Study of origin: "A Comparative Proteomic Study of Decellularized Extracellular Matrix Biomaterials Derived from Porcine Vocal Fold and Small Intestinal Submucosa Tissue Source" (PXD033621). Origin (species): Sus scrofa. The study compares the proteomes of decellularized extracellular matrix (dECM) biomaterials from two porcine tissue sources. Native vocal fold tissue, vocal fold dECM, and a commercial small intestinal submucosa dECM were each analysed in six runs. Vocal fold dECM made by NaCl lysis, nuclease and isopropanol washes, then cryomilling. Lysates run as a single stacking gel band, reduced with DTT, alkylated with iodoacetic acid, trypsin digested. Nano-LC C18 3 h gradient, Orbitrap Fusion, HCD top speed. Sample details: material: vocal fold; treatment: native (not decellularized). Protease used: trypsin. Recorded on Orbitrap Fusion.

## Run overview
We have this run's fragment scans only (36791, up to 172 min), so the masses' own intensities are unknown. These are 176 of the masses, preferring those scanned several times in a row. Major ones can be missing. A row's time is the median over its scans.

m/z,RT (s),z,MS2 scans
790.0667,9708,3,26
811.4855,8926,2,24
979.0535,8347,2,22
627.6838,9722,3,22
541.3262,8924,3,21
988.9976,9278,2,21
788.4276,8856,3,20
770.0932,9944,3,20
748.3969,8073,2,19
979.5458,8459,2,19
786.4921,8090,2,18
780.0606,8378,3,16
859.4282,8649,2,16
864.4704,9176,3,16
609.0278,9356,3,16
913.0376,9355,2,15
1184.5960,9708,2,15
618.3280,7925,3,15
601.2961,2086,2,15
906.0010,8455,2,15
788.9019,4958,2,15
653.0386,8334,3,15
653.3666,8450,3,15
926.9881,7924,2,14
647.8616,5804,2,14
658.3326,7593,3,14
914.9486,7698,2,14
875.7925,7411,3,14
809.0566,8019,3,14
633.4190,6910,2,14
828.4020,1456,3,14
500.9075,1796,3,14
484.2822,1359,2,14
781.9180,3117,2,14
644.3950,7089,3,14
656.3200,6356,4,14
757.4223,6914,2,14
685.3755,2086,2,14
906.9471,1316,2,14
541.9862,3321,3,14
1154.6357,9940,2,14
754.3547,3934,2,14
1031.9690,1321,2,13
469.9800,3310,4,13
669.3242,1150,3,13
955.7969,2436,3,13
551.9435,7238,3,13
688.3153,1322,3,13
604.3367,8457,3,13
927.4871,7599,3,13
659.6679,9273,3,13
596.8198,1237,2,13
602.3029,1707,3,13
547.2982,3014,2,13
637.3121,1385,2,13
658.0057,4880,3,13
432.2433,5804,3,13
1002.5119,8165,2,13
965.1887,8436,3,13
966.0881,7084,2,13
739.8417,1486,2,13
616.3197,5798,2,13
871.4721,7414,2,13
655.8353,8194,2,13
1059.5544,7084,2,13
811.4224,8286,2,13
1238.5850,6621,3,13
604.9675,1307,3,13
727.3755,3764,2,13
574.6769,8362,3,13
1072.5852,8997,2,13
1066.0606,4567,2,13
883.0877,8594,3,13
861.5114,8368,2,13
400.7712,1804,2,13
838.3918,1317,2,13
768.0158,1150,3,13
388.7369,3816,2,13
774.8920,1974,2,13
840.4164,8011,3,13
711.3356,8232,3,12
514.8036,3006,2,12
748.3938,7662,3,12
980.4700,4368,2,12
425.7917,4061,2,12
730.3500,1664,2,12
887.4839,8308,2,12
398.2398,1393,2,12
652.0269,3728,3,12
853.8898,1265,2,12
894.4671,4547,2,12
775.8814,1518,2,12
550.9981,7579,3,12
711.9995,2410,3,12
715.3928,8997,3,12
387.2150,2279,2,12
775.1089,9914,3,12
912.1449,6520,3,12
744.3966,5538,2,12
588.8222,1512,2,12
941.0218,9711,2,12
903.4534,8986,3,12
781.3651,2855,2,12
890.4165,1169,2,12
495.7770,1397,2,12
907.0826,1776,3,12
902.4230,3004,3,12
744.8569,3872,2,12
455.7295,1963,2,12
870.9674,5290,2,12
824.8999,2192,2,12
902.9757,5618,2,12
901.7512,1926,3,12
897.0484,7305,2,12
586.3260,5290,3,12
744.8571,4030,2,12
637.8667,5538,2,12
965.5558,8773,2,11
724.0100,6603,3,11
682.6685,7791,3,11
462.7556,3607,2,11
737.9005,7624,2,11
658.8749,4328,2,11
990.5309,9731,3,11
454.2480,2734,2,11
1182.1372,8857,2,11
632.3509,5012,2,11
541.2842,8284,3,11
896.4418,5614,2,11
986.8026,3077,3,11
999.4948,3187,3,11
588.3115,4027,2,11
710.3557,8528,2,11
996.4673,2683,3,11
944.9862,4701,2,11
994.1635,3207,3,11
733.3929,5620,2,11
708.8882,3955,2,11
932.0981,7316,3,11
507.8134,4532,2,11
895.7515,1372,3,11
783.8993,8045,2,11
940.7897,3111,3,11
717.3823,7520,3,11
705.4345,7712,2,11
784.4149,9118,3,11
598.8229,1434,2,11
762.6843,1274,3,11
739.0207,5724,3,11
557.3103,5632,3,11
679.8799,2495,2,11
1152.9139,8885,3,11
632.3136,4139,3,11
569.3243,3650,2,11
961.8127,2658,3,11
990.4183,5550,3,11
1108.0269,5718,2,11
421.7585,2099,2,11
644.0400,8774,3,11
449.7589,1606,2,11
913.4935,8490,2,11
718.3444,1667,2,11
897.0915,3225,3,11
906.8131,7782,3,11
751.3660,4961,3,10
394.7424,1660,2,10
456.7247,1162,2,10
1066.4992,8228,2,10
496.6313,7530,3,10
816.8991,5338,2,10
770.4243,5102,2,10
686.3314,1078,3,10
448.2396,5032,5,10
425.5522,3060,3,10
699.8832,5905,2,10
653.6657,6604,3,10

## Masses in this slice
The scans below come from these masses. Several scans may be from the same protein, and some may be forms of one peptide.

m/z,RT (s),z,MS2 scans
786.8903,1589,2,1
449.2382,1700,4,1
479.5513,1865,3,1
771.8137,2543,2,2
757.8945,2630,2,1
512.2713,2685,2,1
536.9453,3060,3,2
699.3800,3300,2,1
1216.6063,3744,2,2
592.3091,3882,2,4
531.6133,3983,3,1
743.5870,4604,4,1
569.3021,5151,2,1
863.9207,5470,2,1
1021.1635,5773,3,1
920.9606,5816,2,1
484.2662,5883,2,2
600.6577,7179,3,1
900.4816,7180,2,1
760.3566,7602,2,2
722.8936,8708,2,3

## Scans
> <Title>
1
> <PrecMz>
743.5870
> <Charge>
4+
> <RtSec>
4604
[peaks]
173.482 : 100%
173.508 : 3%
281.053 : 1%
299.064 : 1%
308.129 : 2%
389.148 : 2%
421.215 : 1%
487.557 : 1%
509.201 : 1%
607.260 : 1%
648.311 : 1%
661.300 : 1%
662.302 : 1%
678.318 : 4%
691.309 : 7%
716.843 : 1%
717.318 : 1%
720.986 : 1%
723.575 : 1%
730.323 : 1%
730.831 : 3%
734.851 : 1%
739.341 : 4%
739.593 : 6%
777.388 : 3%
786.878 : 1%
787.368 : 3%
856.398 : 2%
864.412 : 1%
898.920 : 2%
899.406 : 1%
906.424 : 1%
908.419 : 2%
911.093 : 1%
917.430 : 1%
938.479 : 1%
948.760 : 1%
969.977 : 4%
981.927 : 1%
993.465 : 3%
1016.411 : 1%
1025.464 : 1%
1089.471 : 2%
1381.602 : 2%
Sequences that fit:
1. QNYLSEHC(cm)PPLHLPGSM(ox)SEVQELC(cm)K [90%]
Peak identities: 308.13 is y2, 389.15 is b3-NH3, 421.22 is y3, 678.32 is y5, 691.31 is y12++, 739.34 is b12++, 777.39 is y6, 786.88 is b13-H2O++, 787.37 is b13-NH3++, 906.42 is y7, 969.98 is y17++, 993.47 is y8, 1089.47 is b19-NH3++, 1381.60 is y12

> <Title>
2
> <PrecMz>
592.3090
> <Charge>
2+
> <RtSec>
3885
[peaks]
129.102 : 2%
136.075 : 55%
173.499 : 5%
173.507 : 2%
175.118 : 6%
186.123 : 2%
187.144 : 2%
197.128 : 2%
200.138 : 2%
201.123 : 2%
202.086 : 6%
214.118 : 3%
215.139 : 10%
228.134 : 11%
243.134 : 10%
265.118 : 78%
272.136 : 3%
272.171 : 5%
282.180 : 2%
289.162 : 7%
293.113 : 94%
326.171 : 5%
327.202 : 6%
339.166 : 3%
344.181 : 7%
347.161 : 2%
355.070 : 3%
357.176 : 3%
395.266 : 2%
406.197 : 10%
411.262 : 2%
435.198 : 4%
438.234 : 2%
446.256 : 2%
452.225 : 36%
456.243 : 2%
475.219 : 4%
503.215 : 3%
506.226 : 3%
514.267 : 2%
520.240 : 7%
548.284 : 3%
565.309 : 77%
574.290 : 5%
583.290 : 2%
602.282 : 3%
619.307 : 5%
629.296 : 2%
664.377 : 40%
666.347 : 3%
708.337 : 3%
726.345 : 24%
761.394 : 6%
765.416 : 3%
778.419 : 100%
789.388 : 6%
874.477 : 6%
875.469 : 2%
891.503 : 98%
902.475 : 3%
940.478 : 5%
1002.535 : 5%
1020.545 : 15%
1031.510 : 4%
Sequences that fit:
1. YEINVLYNR [99%]
Peak identities: 136.08 is immonium Y, 175.12 is y1, 186.12 is internal-NV-CO, 200.14 is internal-IN-CO, 214.12 is internal-NV, 215.14 is internal-EI-CO, 228.13 is internal-IN, 243.13 is internal-EI, 265.12 is a2, 272.14 is y2-NH3, 289.16 is y2, 293.11 is b2, 327.20 is internal-INV, 339.17 is internal-EIN-H2O, 357.18 is internal-EIN, 406.20 is b3, 435.20 is y3-NH3, 446.26 is y7++, 452.23 is y3, 456.24 is internal-EINV, 503.22 is b4-NH3, 520.24 is b4, 548.28 is y4-NH3, 565.31 is y4, 602.28 is b5-NH3, 619.31 is b5, 664.38 is y5, 761.39 is y6-NH3, 778.42 is y6, 874.48 is y7-NH3, 891.50 is y7, 1002.54 is y8-H2O, 1020.55 is y8

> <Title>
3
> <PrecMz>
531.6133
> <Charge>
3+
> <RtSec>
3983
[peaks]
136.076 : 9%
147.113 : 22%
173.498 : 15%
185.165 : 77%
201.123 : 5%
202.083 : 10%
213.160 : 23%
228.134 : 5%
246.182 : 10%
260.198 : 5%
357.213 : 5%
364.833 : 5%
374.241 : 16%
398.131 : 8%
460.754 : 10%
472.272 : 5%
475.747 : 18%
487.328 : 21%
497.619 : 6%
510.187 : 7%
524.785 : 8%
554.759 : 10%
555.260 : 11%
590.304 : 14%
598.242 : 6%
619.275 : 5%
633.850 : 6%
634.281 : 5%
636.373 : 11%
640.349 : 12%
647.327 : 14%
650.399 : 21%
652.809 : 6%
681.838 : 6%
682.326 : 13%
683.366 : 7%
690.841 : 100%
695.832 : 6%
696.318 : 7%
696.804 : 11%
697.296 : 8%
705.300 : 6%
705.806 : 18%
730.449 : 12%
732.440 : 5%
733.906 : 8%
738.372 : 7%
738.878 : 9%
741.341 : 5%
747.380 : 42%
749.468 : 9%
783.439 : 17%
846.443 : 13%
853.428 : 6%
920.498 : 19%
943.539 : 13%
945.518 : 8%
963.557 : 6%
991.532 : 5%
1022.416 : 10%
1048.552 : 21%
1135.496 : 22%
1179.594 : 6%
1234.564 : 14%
Sequences that fit:
1. VLSNMGAHFGGYLVK [99%]
Peak identities: 136.08 is immonium Y, 147.11 is y1, 185.17 is a2, 201.12 is internal-LS, 202.08 is internal-SN, 213.16 is b2, 246.18 is y2, 460.75 is y8++, 524.79 is y10++, 590.30 is y11++, 636.37 is y6, 647.33 is y12++, 681.84 is y13-H2O++, 682.33 is y13-NH3++, 690.84 is y13++, 738.37 is y14-H2O++, 738.88 is y14-NH3++, 747.38 is y14++, 783.44 is y7, 920.50 is y8, 991.53 is y9, 1048.55 is y10, 1179.59 is y11, 1234.56 is b12

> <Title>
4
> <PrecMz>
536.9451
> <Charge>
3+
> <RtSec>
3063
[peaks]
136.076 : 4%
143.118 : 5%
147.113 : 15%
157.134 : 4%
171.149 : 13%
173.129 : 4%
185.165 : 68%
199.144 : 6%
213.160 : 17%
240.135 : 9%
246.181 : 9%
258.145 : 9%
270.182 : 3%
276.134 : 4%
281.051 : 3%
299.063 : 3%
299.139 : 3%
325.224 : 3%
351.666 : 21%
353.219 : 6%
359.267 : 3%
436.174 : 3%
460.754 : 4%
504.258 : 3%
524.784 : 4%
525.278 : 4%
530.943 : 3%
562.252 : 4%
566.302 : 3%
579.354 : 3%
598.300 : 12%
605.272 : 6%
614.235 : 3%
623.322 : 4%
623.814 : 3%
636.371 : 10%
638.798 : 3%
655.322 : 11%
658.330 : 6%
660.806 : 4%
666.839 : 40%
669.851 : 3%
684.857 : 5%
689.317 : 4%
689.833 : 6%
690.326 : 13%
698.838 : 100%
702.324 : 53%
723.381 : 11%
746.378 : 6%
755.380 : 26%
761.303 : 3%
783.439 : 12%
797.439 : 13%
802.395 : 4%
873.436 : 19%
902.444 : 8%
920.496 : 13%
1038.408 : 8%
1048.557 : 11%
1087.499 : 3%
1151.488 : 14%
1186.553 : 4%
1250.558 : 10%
Relative to scan 3, the neutral mass is about 16.00 Da heavier. Recurring here: scan 3's y1, y2, y6, y7, y8, y8++, y10 and y10++. Moved by the same mass, divided by the ion's charge: that scan's b12 to 1250.56, y11++ to 598.30, y12++ to 655.32, y13++ to 698.84, y14++ to 755.38.
Sequences that fit:
1. VLSNM(ox)GAHFGGYLVK [99%]
Peak identities: 136.08 is immonium Y, 147.11 is y1, 185.17 is a2, 213.16 is b2, 246.18 is y2, 359.27 is y3, 460.75 is y8++, 524.78 is y10++, 530.94 is prec-H2O+++, 566.30 is y11-CH4SO++, 579.35 is y5, 598.30 is y11++, 623.32 is y12-CH4SO++, 636.37 is y6, 655.32 is y12++, 666.84 is y13-CH4SO++, 689.83 is y13-H2O++, 690.33 is y13-NH3++, 698.84 is y13++, 723.38 is y14-CH4SO++, 746.38 is y14-H2O++, 755.38 is y14++, 783.44 is y7, 920.50 is y8, 1048.56 is y10, 1087.50 is b11, 1250.56 is b12

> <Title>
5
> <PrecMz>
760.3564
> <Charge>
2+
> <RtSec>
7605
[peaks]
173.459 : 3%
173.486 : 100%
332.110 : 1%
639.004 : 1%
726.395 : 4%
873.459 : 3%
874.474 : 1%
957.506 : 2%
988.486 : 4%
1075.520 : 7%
Sequences that fit:
1. EDSLSDFGSFFLR [90%]
Peak identities: 332.11 is b3, 726.40 is y6, 873.46 is y7, 988.49 is y8, 1075.52 is y9

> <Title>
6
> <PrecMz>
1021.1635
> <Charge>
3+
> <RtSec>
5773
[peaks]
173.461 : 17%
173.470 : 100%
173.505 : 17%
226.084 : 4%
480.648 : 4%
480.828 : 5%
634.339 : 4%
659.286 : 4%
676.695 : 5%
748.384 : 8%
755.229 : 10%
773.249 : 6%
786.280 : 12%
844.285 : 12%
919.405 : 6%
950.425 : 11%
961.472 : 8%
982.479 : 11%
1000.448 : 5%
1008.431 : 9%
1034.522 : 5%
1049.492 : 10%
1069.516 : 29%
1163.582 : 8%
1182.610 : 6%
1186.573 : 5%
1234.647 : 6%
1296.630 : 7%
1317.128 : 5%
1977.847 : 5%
Sequences that fit:
1. IITNQYNNPAGLYSSENISSFNSALESK [90%]
Peak identities: 634.34 is y6, 748.38 is y7, 961.47 is b8, 982.48 is y9, 1069.52 is y10, 1182.61 is y11, 1186.57 is b11, 1296.63 is y12

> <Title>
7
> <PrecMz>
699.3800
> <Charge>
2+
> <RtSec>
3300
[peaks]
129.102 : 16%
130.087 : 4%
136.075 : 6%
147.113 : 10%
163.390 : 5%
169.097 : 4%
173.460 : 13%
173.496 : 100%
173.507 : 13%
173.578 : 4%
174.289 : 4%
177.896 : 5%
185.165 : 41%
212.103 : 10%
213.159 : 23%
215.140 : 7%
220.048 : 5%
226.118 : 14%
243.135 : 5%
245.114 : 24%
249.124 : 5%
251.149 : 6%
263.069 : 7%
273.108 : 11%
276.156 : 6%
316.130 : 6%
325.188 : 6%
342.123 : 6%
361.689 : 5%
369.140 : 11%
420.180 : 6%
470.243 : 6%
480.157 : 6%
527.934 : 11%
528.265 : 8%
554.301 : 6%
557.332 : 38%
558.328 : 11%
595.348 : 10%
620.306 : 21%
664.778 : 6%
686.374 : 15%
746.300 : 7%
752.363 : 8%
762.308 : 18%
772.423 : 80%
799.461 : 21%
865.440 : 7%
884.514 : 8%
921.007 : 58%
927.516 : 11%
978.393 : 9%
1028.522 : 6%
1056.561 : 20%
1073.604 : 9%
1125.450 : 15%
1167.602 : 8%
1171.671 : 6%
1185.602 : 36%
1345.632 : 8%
Sequences that fit:
1. VIEEQLEPALEK [99%]
Peak identities: 129.10 is y1-H2O, 130.09 is y1-NH3, 147.11 is y1, 185.17 is a2, 213.16 is b2, 276.16 is y2, 557.33 is y5, 686.37 is y6, 799.46 is y7, 927.52 is y8, 1056.56 is y9, 1167.60 is y10-H2O, 1185.60 is y10

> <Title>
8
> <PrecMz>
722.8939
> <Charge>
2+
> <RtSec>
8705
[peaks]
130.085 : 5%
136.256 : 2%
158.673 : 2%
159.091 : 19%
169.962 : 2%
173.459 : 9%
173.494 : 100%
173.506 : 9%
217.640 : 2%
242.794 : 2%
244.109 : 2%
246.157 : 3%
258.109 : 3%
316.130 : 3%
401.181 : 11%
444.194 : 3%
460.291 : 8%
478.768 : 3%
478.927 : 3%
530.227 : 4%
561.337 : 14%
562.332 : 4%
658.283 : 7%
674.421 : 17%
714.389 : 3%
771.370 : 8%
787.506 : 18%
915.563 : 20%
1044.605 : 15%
Sequences that fit: not identified

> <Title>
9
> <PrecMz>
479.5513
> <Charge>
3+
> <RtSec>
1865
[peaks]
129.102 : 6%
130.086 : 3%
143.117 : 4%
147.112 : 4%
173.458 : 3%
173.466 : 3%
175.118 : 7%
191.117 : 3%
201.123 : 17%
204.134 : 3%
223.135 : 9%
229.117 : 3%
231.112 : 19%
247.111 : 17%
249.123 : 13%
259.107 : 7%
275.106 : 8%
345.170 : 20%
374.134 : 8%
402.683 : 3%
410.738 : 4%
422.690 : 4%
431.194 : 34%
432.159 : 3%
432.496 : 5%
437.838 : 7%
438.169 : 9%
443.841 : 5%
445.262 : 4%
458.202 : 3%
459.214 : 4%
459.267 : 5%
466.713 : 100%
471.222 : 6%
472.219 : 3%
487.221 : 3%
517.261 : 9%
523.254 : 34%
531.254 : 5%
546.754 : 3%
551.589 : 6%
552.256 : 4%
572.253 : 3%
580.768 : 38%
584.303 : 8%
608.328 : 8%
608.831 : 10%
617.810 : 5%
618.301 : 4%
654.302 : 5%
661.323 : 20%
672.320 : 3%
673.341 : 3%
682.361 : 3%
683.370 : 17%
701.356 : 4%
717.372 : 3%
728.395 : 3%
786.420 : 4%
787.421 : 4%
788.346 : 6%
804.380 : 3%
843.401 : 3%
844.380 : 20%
Sequences that fit:
1. EFDIAGDEDNRR [99%]
Peak identities: 175.12 is y1, 201.12 is internal-DI-CO, 223.14 is y3++, 229.12 is internal-DI, 249.12 is a2, 259.11 is b2-H2O, 345.17 is y5++, 374.13 is b3-H2O, 402.68 is y6++, 431.19 is y7++, 445.26 is y3, 458.20 is y8-NH3++, 466.71 is y8++, 487.22 is b4-H2O, 523.25 is y9++, 572.25 is y10-NH3++, 580.77 is y10++, 654.30 is y11++

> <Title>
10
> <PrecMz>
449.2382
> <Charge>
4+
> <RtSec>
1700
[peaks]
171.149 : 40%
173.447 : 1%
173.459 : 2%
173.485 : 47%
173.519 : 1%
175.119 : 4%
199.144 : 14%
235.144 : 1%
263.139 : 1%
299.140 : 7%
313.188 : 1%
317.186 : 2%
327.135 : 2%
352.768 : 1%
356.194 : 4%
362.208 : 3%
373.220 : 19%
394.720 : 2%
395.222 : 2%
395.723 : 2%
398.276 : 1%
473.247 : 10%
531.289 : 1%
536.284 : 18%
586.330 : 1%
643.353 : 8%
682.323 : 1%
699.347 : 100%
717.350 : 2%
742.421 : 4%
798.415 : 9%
Sequences that fit:
1. KKPLNIDHMGEDQLR [60%]
Peak identities: 175.12 is y1, 531.29 is y4, 699.35 is y6-H2O, 717.35 is y6
Another precursor seems to contribute: VVYYPTR, charge 2, m/z 449.25; its peaks: 199.14 is b2, 362.21 is b3, 373.22 is y3, 536.28 is y4, 798.42 is y6

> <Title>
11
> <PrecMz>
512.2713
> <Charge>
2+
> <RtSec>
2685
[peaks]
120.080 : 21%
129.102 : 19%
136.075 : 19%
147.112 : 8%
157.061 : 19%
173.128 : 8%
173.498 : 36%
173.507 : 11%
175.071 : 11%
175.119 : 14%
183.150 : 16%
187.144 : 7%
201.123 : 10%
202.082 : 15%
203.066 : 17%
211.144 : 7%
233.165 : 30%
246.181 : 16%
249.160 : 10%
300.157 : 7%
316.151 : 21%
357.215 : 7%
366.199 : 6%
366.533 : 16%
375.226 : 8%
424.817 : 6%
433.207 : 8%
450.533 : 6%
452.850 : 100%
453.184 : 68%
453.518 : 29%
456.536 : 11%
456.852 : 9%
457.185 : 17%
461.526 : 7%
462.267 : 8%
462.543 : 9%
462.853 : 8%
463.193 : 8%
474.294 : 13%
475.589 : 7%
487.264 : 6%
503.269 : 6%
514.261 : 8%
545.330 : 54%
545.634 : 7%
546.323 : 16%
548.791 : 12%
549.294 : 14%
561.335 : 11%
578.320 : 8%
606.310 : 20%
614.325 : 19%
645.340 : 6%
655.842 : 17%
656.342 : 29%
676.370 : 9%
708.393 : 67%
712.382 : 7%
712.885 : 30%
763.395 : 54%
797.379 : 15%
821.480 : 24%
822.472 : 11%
Sequences that fit:
1. SDLYAVEVK [99%]
Peak identities: 129.10 is y1-H2O, 136.08 is immonium Y, 147.11 is y1, 175.07 is a2, 203.07 is b2, 246.18 is y2, 300.16 is internal-AVE, 316.15 is b3, 357.22 is y3-H2O, 375.23 is y3, 474.29 is y4, 503.27 is prec-H2O++, 545.33 is y5, 708.39 is y6, 821.48 is y7

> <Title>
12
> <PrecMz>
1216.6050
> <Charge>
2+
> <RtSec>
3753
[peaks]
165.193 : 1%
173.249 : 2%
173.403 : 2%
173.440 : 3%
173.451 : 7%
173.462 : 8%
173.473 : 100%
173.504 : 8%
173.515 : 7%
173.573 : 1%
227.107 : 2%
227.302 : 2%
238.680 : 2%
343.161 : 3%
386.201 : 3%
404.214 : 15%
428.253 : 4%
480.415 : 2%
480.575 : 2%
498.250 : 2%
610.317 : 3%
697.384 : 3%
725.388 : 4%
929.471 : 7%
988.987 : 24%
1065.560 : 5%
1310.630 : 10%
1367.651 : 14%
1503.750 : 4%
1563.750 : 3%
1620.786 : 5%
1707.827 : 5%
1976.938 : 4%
Sequences that fit:
1. AMARPPTPGSVIVPDWHESAEGK [60%]
Peak identities: 386.20 is y4-H2O, 404.21 is y4, 697.38 is a7, 725.39 is b7, 1065.56 is b11, 1367.65 is y12, 1707.83 is y16

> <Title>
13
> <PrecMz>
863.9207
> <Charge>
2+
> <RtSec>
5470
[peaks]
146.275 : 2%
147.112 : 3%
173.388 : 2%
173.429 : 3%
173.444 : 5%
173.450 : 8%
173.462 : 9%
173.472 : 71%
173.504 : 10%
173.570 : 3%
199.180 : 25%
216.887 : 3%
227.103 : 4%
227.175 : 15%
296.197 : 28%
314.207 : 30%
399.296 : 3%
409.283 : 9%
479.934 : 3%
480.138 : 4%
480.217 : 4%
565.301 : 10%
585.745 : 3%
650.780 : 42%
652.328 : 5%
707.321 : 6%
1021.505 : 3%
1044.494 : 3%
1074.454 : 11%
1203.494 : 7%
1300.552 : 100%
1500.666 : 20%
Sequences that fit:
1. IISLPEC(cm)FNSPYGTK [99%]
Peak identities: 147.11 is y1, 199.18 is a2, 227.10 is internal-PE, 227.18 is b2, 296.20 is b3-H2O, 314.21 is b3, 409.28 is b4-H2O, 565.30 is y5, 650.78 is y11++, 652.33 is y6, 707.32 is y12++, 1074.45 is y9, 1203.49 is y10, 1300.55 is y11, 1500.67 is y13

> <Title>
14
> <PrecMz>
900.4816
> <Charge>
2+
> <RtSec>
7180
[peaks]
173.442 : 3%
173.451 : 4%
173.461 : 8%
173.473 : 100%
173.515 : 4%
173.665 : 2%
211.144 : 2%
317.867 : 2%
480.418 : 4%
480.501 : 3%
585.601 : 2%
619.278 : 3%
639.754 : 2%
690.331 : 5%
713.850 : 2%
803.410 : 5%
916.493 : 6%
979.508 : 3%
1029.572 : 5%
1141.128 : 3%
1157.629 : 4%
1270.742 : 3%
Sequences that fit:
1. LEDTALQILLAC(cm)PVSR [90%]
Peak identities: 619.28 is y5, 690.33 is y6, 803.41 is y7, 916.49 is y8, 1029.57 is y9, 1157.63 is y10, 1270.74 is y11

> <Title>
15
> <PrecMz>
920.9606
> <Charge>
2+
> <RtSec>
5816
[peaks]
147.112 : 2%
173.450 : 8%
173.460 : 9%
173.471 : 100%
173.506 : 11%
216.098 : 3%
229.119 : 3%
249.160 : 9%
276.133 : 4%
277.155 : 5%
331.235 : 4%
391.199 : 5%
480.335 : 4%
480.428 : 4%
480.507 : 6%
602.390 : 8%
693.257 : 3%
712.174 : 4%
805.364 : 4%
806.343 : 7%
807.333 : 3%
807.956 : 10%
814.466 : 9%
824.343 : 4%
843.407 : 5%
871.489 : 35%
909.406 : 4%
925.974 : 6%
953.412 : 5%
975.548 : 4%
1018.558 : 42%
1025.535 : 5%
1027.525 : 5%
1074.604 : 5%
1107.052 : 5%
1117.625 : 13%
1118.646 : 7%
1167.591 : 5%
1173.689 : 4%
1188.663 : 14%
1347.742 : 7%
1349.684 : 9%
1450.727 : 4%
Sequences that fit:
1. LYNTC(cm)AVFGPDGTLLAK [99%]
Peak identities: 147.11 is y1, 216.10 is internal-NT, 249.16 is a2, 277.16 is b2, 331.24 is y3, 391.20 is b3, 602.39 is y6, 805.36 is b7-H2O, 806.34 is b7-NH3, 814.47 is y8, 871.49 is y9, 953.41 is b8-NH3, 1018.56 is y10, 1117.63 is y11, 1188.66 is y12, 1349.68 is y13, 1450.73 is y14

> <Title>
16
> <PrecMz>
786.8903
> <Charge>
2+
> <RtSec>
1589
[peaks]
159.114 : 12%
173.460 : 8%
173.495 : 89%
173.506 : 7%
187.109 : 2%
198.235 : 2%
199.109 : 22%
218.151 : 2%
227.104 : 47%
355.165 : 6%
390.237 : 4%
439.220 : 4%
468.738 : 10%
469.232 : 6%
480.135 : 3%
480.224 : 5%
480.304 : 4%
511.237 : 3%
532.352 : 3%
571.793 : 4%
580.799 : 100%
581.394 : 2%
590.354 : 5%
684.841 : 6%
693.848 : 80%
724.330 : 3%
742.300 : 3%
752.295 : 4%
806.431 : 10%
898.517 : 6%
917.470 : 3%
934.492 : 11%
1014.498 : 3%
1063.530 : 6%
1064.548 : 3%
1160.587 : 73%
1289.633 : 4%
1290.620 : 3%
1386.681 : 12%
Sequences that fit:
1. SVPEPEQSETVTAAK [99%]
Peak identities: 159.11 is a2, 187.11 is b2, 199.11 is internal-PE-CO, 218.15 is y2, 227.10 is internal-PE, 355.17 is internal-PEQ, 390.24 is y4, 571.79 is y11-H2O++, 580.80 is y11++, 590.35 is y6, 684.84 is y13-H2O++, 693.85 is y13++, 806.43 is y8, 917.47 is y9-NH3, 934.49 is y9, 1063.53 is y10, 1160.59 is y11, 1289.63 is y12, 1386.68 is y13

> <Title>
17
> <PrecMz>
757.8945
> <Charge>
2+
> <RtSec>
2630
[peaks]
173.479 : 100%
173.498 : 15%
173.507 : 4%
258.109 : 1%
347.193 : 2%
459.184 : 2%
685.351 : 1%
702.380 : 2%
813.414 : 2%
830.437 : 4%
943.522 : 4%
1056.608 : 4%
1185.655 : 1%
Sequences that fit:
1. SNQELLQNQLAEK [99%]
Peak identities: 347.19 is y3, 459.18 is b4, 685.35 is b6, 702.38 is y6, 813.41 is b7, 830.44 is y7, 943.52 is y8, 1056.61 is y9, 1185.66 is y10

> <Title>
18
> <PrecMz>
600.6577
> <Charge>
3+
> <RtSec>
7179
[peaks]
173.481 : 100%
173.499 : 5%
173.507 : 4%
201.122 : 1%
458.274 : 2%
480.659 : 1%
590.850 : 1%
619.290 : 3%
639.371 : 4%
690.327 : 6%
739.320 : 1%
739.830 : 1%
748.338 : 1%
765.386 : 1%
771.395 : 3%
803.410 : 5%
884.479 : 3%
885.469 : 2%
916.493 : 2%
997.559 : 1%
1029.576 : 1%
The same neutral mass as scan 14, at another charge and at about the same time. The peaks in common include that scan's y5, y6, y7, y8 and y9.
Sequences that fit:
1. LEDTALQILLAC(cm)PVSR [90%]
Peak identities: 458.27 is y4, 619.29 is y5, 690.33 is y6, 771.40 is b7, 803.41 is y7, 884.48 is b8, 916.49 is y8, 997.56 is b9, 1029.58 is y9

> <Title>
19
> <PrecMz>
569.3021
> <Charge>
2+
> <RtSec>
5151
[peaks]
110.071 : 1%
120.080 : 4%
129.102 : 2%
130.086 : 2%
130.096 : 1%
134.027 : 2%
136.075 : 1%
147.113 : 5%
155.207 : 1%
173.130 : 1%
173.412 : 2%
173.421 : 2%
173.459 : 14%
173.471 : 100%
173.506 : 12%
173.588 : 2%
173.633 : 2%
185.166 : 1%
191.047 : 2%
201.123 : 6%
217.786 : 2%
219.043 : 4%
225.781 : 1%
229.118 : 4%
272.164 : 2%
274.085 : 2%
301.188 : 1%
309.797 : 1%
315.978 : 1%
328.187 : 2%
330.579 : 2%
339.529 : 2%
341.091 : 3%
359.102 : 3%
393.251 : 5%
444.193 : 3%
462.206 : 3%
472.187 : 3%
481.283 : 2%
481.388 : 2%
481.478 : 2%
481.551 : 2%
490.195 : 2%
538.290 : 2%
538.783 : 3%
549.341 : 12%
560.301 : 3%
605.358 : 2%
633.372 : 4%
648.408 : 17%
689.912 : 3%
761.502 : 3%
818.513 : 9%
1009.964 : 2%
Sequences that fit:
1. C(cm)GTGIVGVFVK [99%]
Peak identities: 120.08 is immonium F, 129.10 is y1-H2O, 130.09 is y1-NH3, 134.03 is a1, 147.11 is y1, 191.05 is a2, 219.04 is b2, 359.10 is b4-H2O, 393.25 is y3, 472.19 is b5-H2O, 490.20 is b5, 549.34 is y5, 560.30 is prec-H2O++, 648.41 is y6, 761.50 is y7, 818.51 is y8

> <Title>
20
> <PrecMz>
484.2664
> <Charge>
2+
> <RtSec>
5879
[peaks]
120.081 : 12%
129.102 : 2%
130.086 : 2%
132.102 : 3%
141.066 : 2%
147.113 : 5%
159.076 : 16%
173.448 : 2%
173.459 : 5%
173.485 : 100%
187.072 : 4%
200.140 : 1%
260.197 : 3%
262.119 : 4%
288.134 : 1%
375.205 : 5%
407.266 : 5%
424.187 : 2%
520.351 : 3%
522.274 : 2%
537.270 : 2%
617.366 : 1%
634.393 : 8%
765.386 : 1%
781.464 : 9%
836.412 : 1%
Sequences that fit:
1. DAFNIFLK [99%]
Peak identities: 120.08 is immonium F, 129.10 is y1-H2O, 130.09 is y1-NH3, 147.11 is y1, 159.08 is a2, 187.07 is b2, 260.20 is y2, 375.21 is internal-FNI, 407.27 is y3, 520.35 is y4, 522.27 is internal-FNIF, 617.37 is y5-NH3, 634.39 is y5, 781.46 is y6

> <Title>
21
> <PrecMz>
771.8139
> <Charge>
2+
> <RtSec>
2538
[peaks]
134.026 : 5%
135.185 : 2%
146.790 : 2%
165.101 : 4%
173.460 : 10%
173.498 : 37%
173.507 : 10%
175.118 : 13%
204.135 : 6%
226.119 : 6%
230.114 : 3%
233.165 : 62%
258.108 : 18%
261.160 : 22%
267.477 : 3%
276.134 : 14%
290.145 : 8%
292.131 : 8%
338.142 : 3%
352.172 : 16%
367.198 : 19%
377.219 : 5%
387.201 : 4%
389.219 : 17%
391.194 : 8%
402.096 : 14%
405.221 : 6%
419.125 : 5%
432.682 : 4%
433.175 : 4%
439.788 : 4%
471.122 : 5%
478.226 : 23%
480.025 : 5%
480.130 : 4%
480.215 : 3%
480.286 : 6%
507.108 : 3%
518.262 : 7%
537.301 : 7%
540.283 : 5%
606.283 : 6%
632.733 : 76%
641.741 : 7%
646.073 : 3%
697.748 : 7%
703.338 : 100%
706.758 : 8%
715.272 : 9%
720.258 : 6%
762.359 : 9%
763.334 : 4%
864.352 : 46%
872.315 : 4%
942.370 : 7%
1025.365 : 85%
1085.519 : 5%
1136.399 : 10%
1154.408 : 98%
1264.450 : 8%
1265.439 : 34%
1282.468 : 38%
Sequences that fit:
1. LFQEC(cm)C(cm)PQSTDR [99%]
Peak identities: 175.12 is y1, 226.12 is internal-PQ, 230.11 is internal-QE-CO, 233.17 is a2, 258.11 is internal-QE, 261.16 is b2, 276.13 is internal-FQ, 290.15 is y2, 352.17 is y6++, 389.22 is b3, 391.19 is y3, 419.13 is internal-QEC(cm), 432.68 is y7++, 478.23 is y4, 518.26 is b4, 606.28 is y5, 632.73 is y10-H2O++, 641.74 is y10++, 703.34 is y6, 706.76 is y11-NH3++, 715.27 is y11++, 864.35 is y7, 1025.37 is y8, 1136.40 is y9-H2O, 1154.41 is y9, 1264.45 is y10-H2O, 1265.44 is y10-NH3, 1282.47 is y10

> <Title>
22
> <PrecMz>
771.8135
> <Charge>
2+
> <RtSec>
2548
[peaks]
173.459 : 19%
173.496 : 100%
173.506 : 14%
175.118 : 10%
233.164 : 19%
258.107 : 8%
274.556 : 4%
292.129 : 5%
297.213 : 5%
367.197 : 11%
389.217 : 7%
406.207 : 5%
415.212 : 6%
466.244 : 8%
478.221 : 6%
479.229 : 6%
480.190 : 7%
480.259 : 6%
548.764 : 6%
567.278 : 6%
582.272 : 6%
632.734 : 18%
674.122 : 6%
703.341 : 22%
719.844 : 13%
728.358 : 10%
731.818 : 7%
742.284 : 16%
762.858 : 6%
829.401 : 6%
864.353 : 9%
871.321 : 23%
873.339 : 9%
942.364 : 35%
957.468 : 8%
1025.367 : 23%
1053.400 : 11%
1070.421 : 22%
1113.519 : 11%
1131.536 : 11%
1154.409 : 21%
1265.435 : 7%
The same precursor as scan 21 and at about the same time. Shared peaks include scan 21's b3, y1, y4, y6, y7, y8 and y9.
Sequences that fit:
1. LFQEC(cm)C(cm)PQSTDR [99%]
Peak identities: 175.12 is y1, 233.16 is a2, 389.22 is b3, 478.22 is y4, 632.73 is y10-H2O++, 703.34 is y6, 864.35 is y7, 1025.37 is y8, 1154.41 is y9, 1265.44 is y10-NH3

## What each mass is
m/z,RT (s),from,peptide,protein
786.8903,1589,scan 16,SVPEPEQSETVTAAK,General vesicular transport factor p115 (A0A480JSR1)
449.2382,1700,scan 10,KKPLNIDHMGEDQLR (uncertain),"TNNT1, if the peptide is right"
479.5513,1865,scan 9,EFDIAGDEDNRR,SH3 domain binding glutamate rich protein (A0A8D1BCT0)
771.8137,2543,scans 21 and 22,LFQEC(cm)C(cm)PQSTDR,HNRNPK
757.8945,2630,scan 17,SNQELLQNQLAEK,General vesicular transport factor p115 (A0A480JSR1)
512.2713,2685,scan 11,SDLYAVEVK,NIT2
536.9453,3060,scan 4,VLSNM(ox)GAHFGGYLVK,TNNT1
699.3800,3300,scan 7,VIEEQLEPALEK,LRPPRC
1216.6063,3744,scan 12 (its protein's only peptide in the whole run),AMARPPTPGSVIVPDWHESAEGK (uncertain),"CPLANE2, if the peptide is right (rests on one peptide)"
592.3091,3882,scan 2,YEINVLYNR,TNNT1
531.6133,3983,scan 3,VLSNMGAHFGGYLVK,TNNT1
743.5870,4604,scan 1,QNYLSEHC(cm)PPLHLPGSM(ox)SEVQELC(cm)K,TNNI2
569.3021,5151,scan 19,C(cm)GTGIVGVFVK,PDLIM1
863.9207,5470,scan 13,IISLPEC(cm)FNSPYGTK,NIT2
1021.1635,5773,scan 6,IITNQYNNPAGLYSSENISSFNSALESK,PDLIM1
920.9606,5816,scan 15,LYNTC(cm)AVFGPDGTLLAK,NIT2
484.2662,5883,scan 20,DAFNIFLK,LRPPRC
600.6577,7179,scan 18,LEDTALQILLAC(cm)PVSR,LRPPRC
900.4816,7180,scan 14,LEDTALQILLAC(cm)PVSR,LRPPRC
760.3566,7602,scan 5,EDSLSDFGSFFLR,LRPPRC
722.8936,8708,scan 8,unknown,-

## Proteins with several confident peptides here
- Scans 2, 3 and 4: 2 peptides of Troponin T, slow skeletal muscle (TNNT1, Q75ZZ6). These scans cover residues 153-167 and 233-241 of its 262 residues. Scan 10 may belong here too.
- Scans 5, 7, 14, 18 and 20: 4 peptides of Leucine-rich PPR motif-containing protein, mitochondrial (LRPPRC, A0A8D1Z031). These scans cover residues 351-379, 1050-1057 and 1225-1236 of its 1422 residues.
- Scans 6 and 19: 2 peptides of PDZ and LIM domain 1 (PDLIM1, A0A8D1IC98). These scans cover residues 310-337 and 434-444 of its 500 residues.
- Scans 11, 13 and 15: 3 peptides of Omega-amidase NIT2 (NIT2, A0A4X1URT1). These scans cover residues 40-54, 95-111 and 268-276 of its 278 residues.
- Scans 16 and 17: 2 peptides of General vesicular transport factor p115 (A0A480JSR1). These scans cover residues 755-767 and 840-854 of its 974 residues.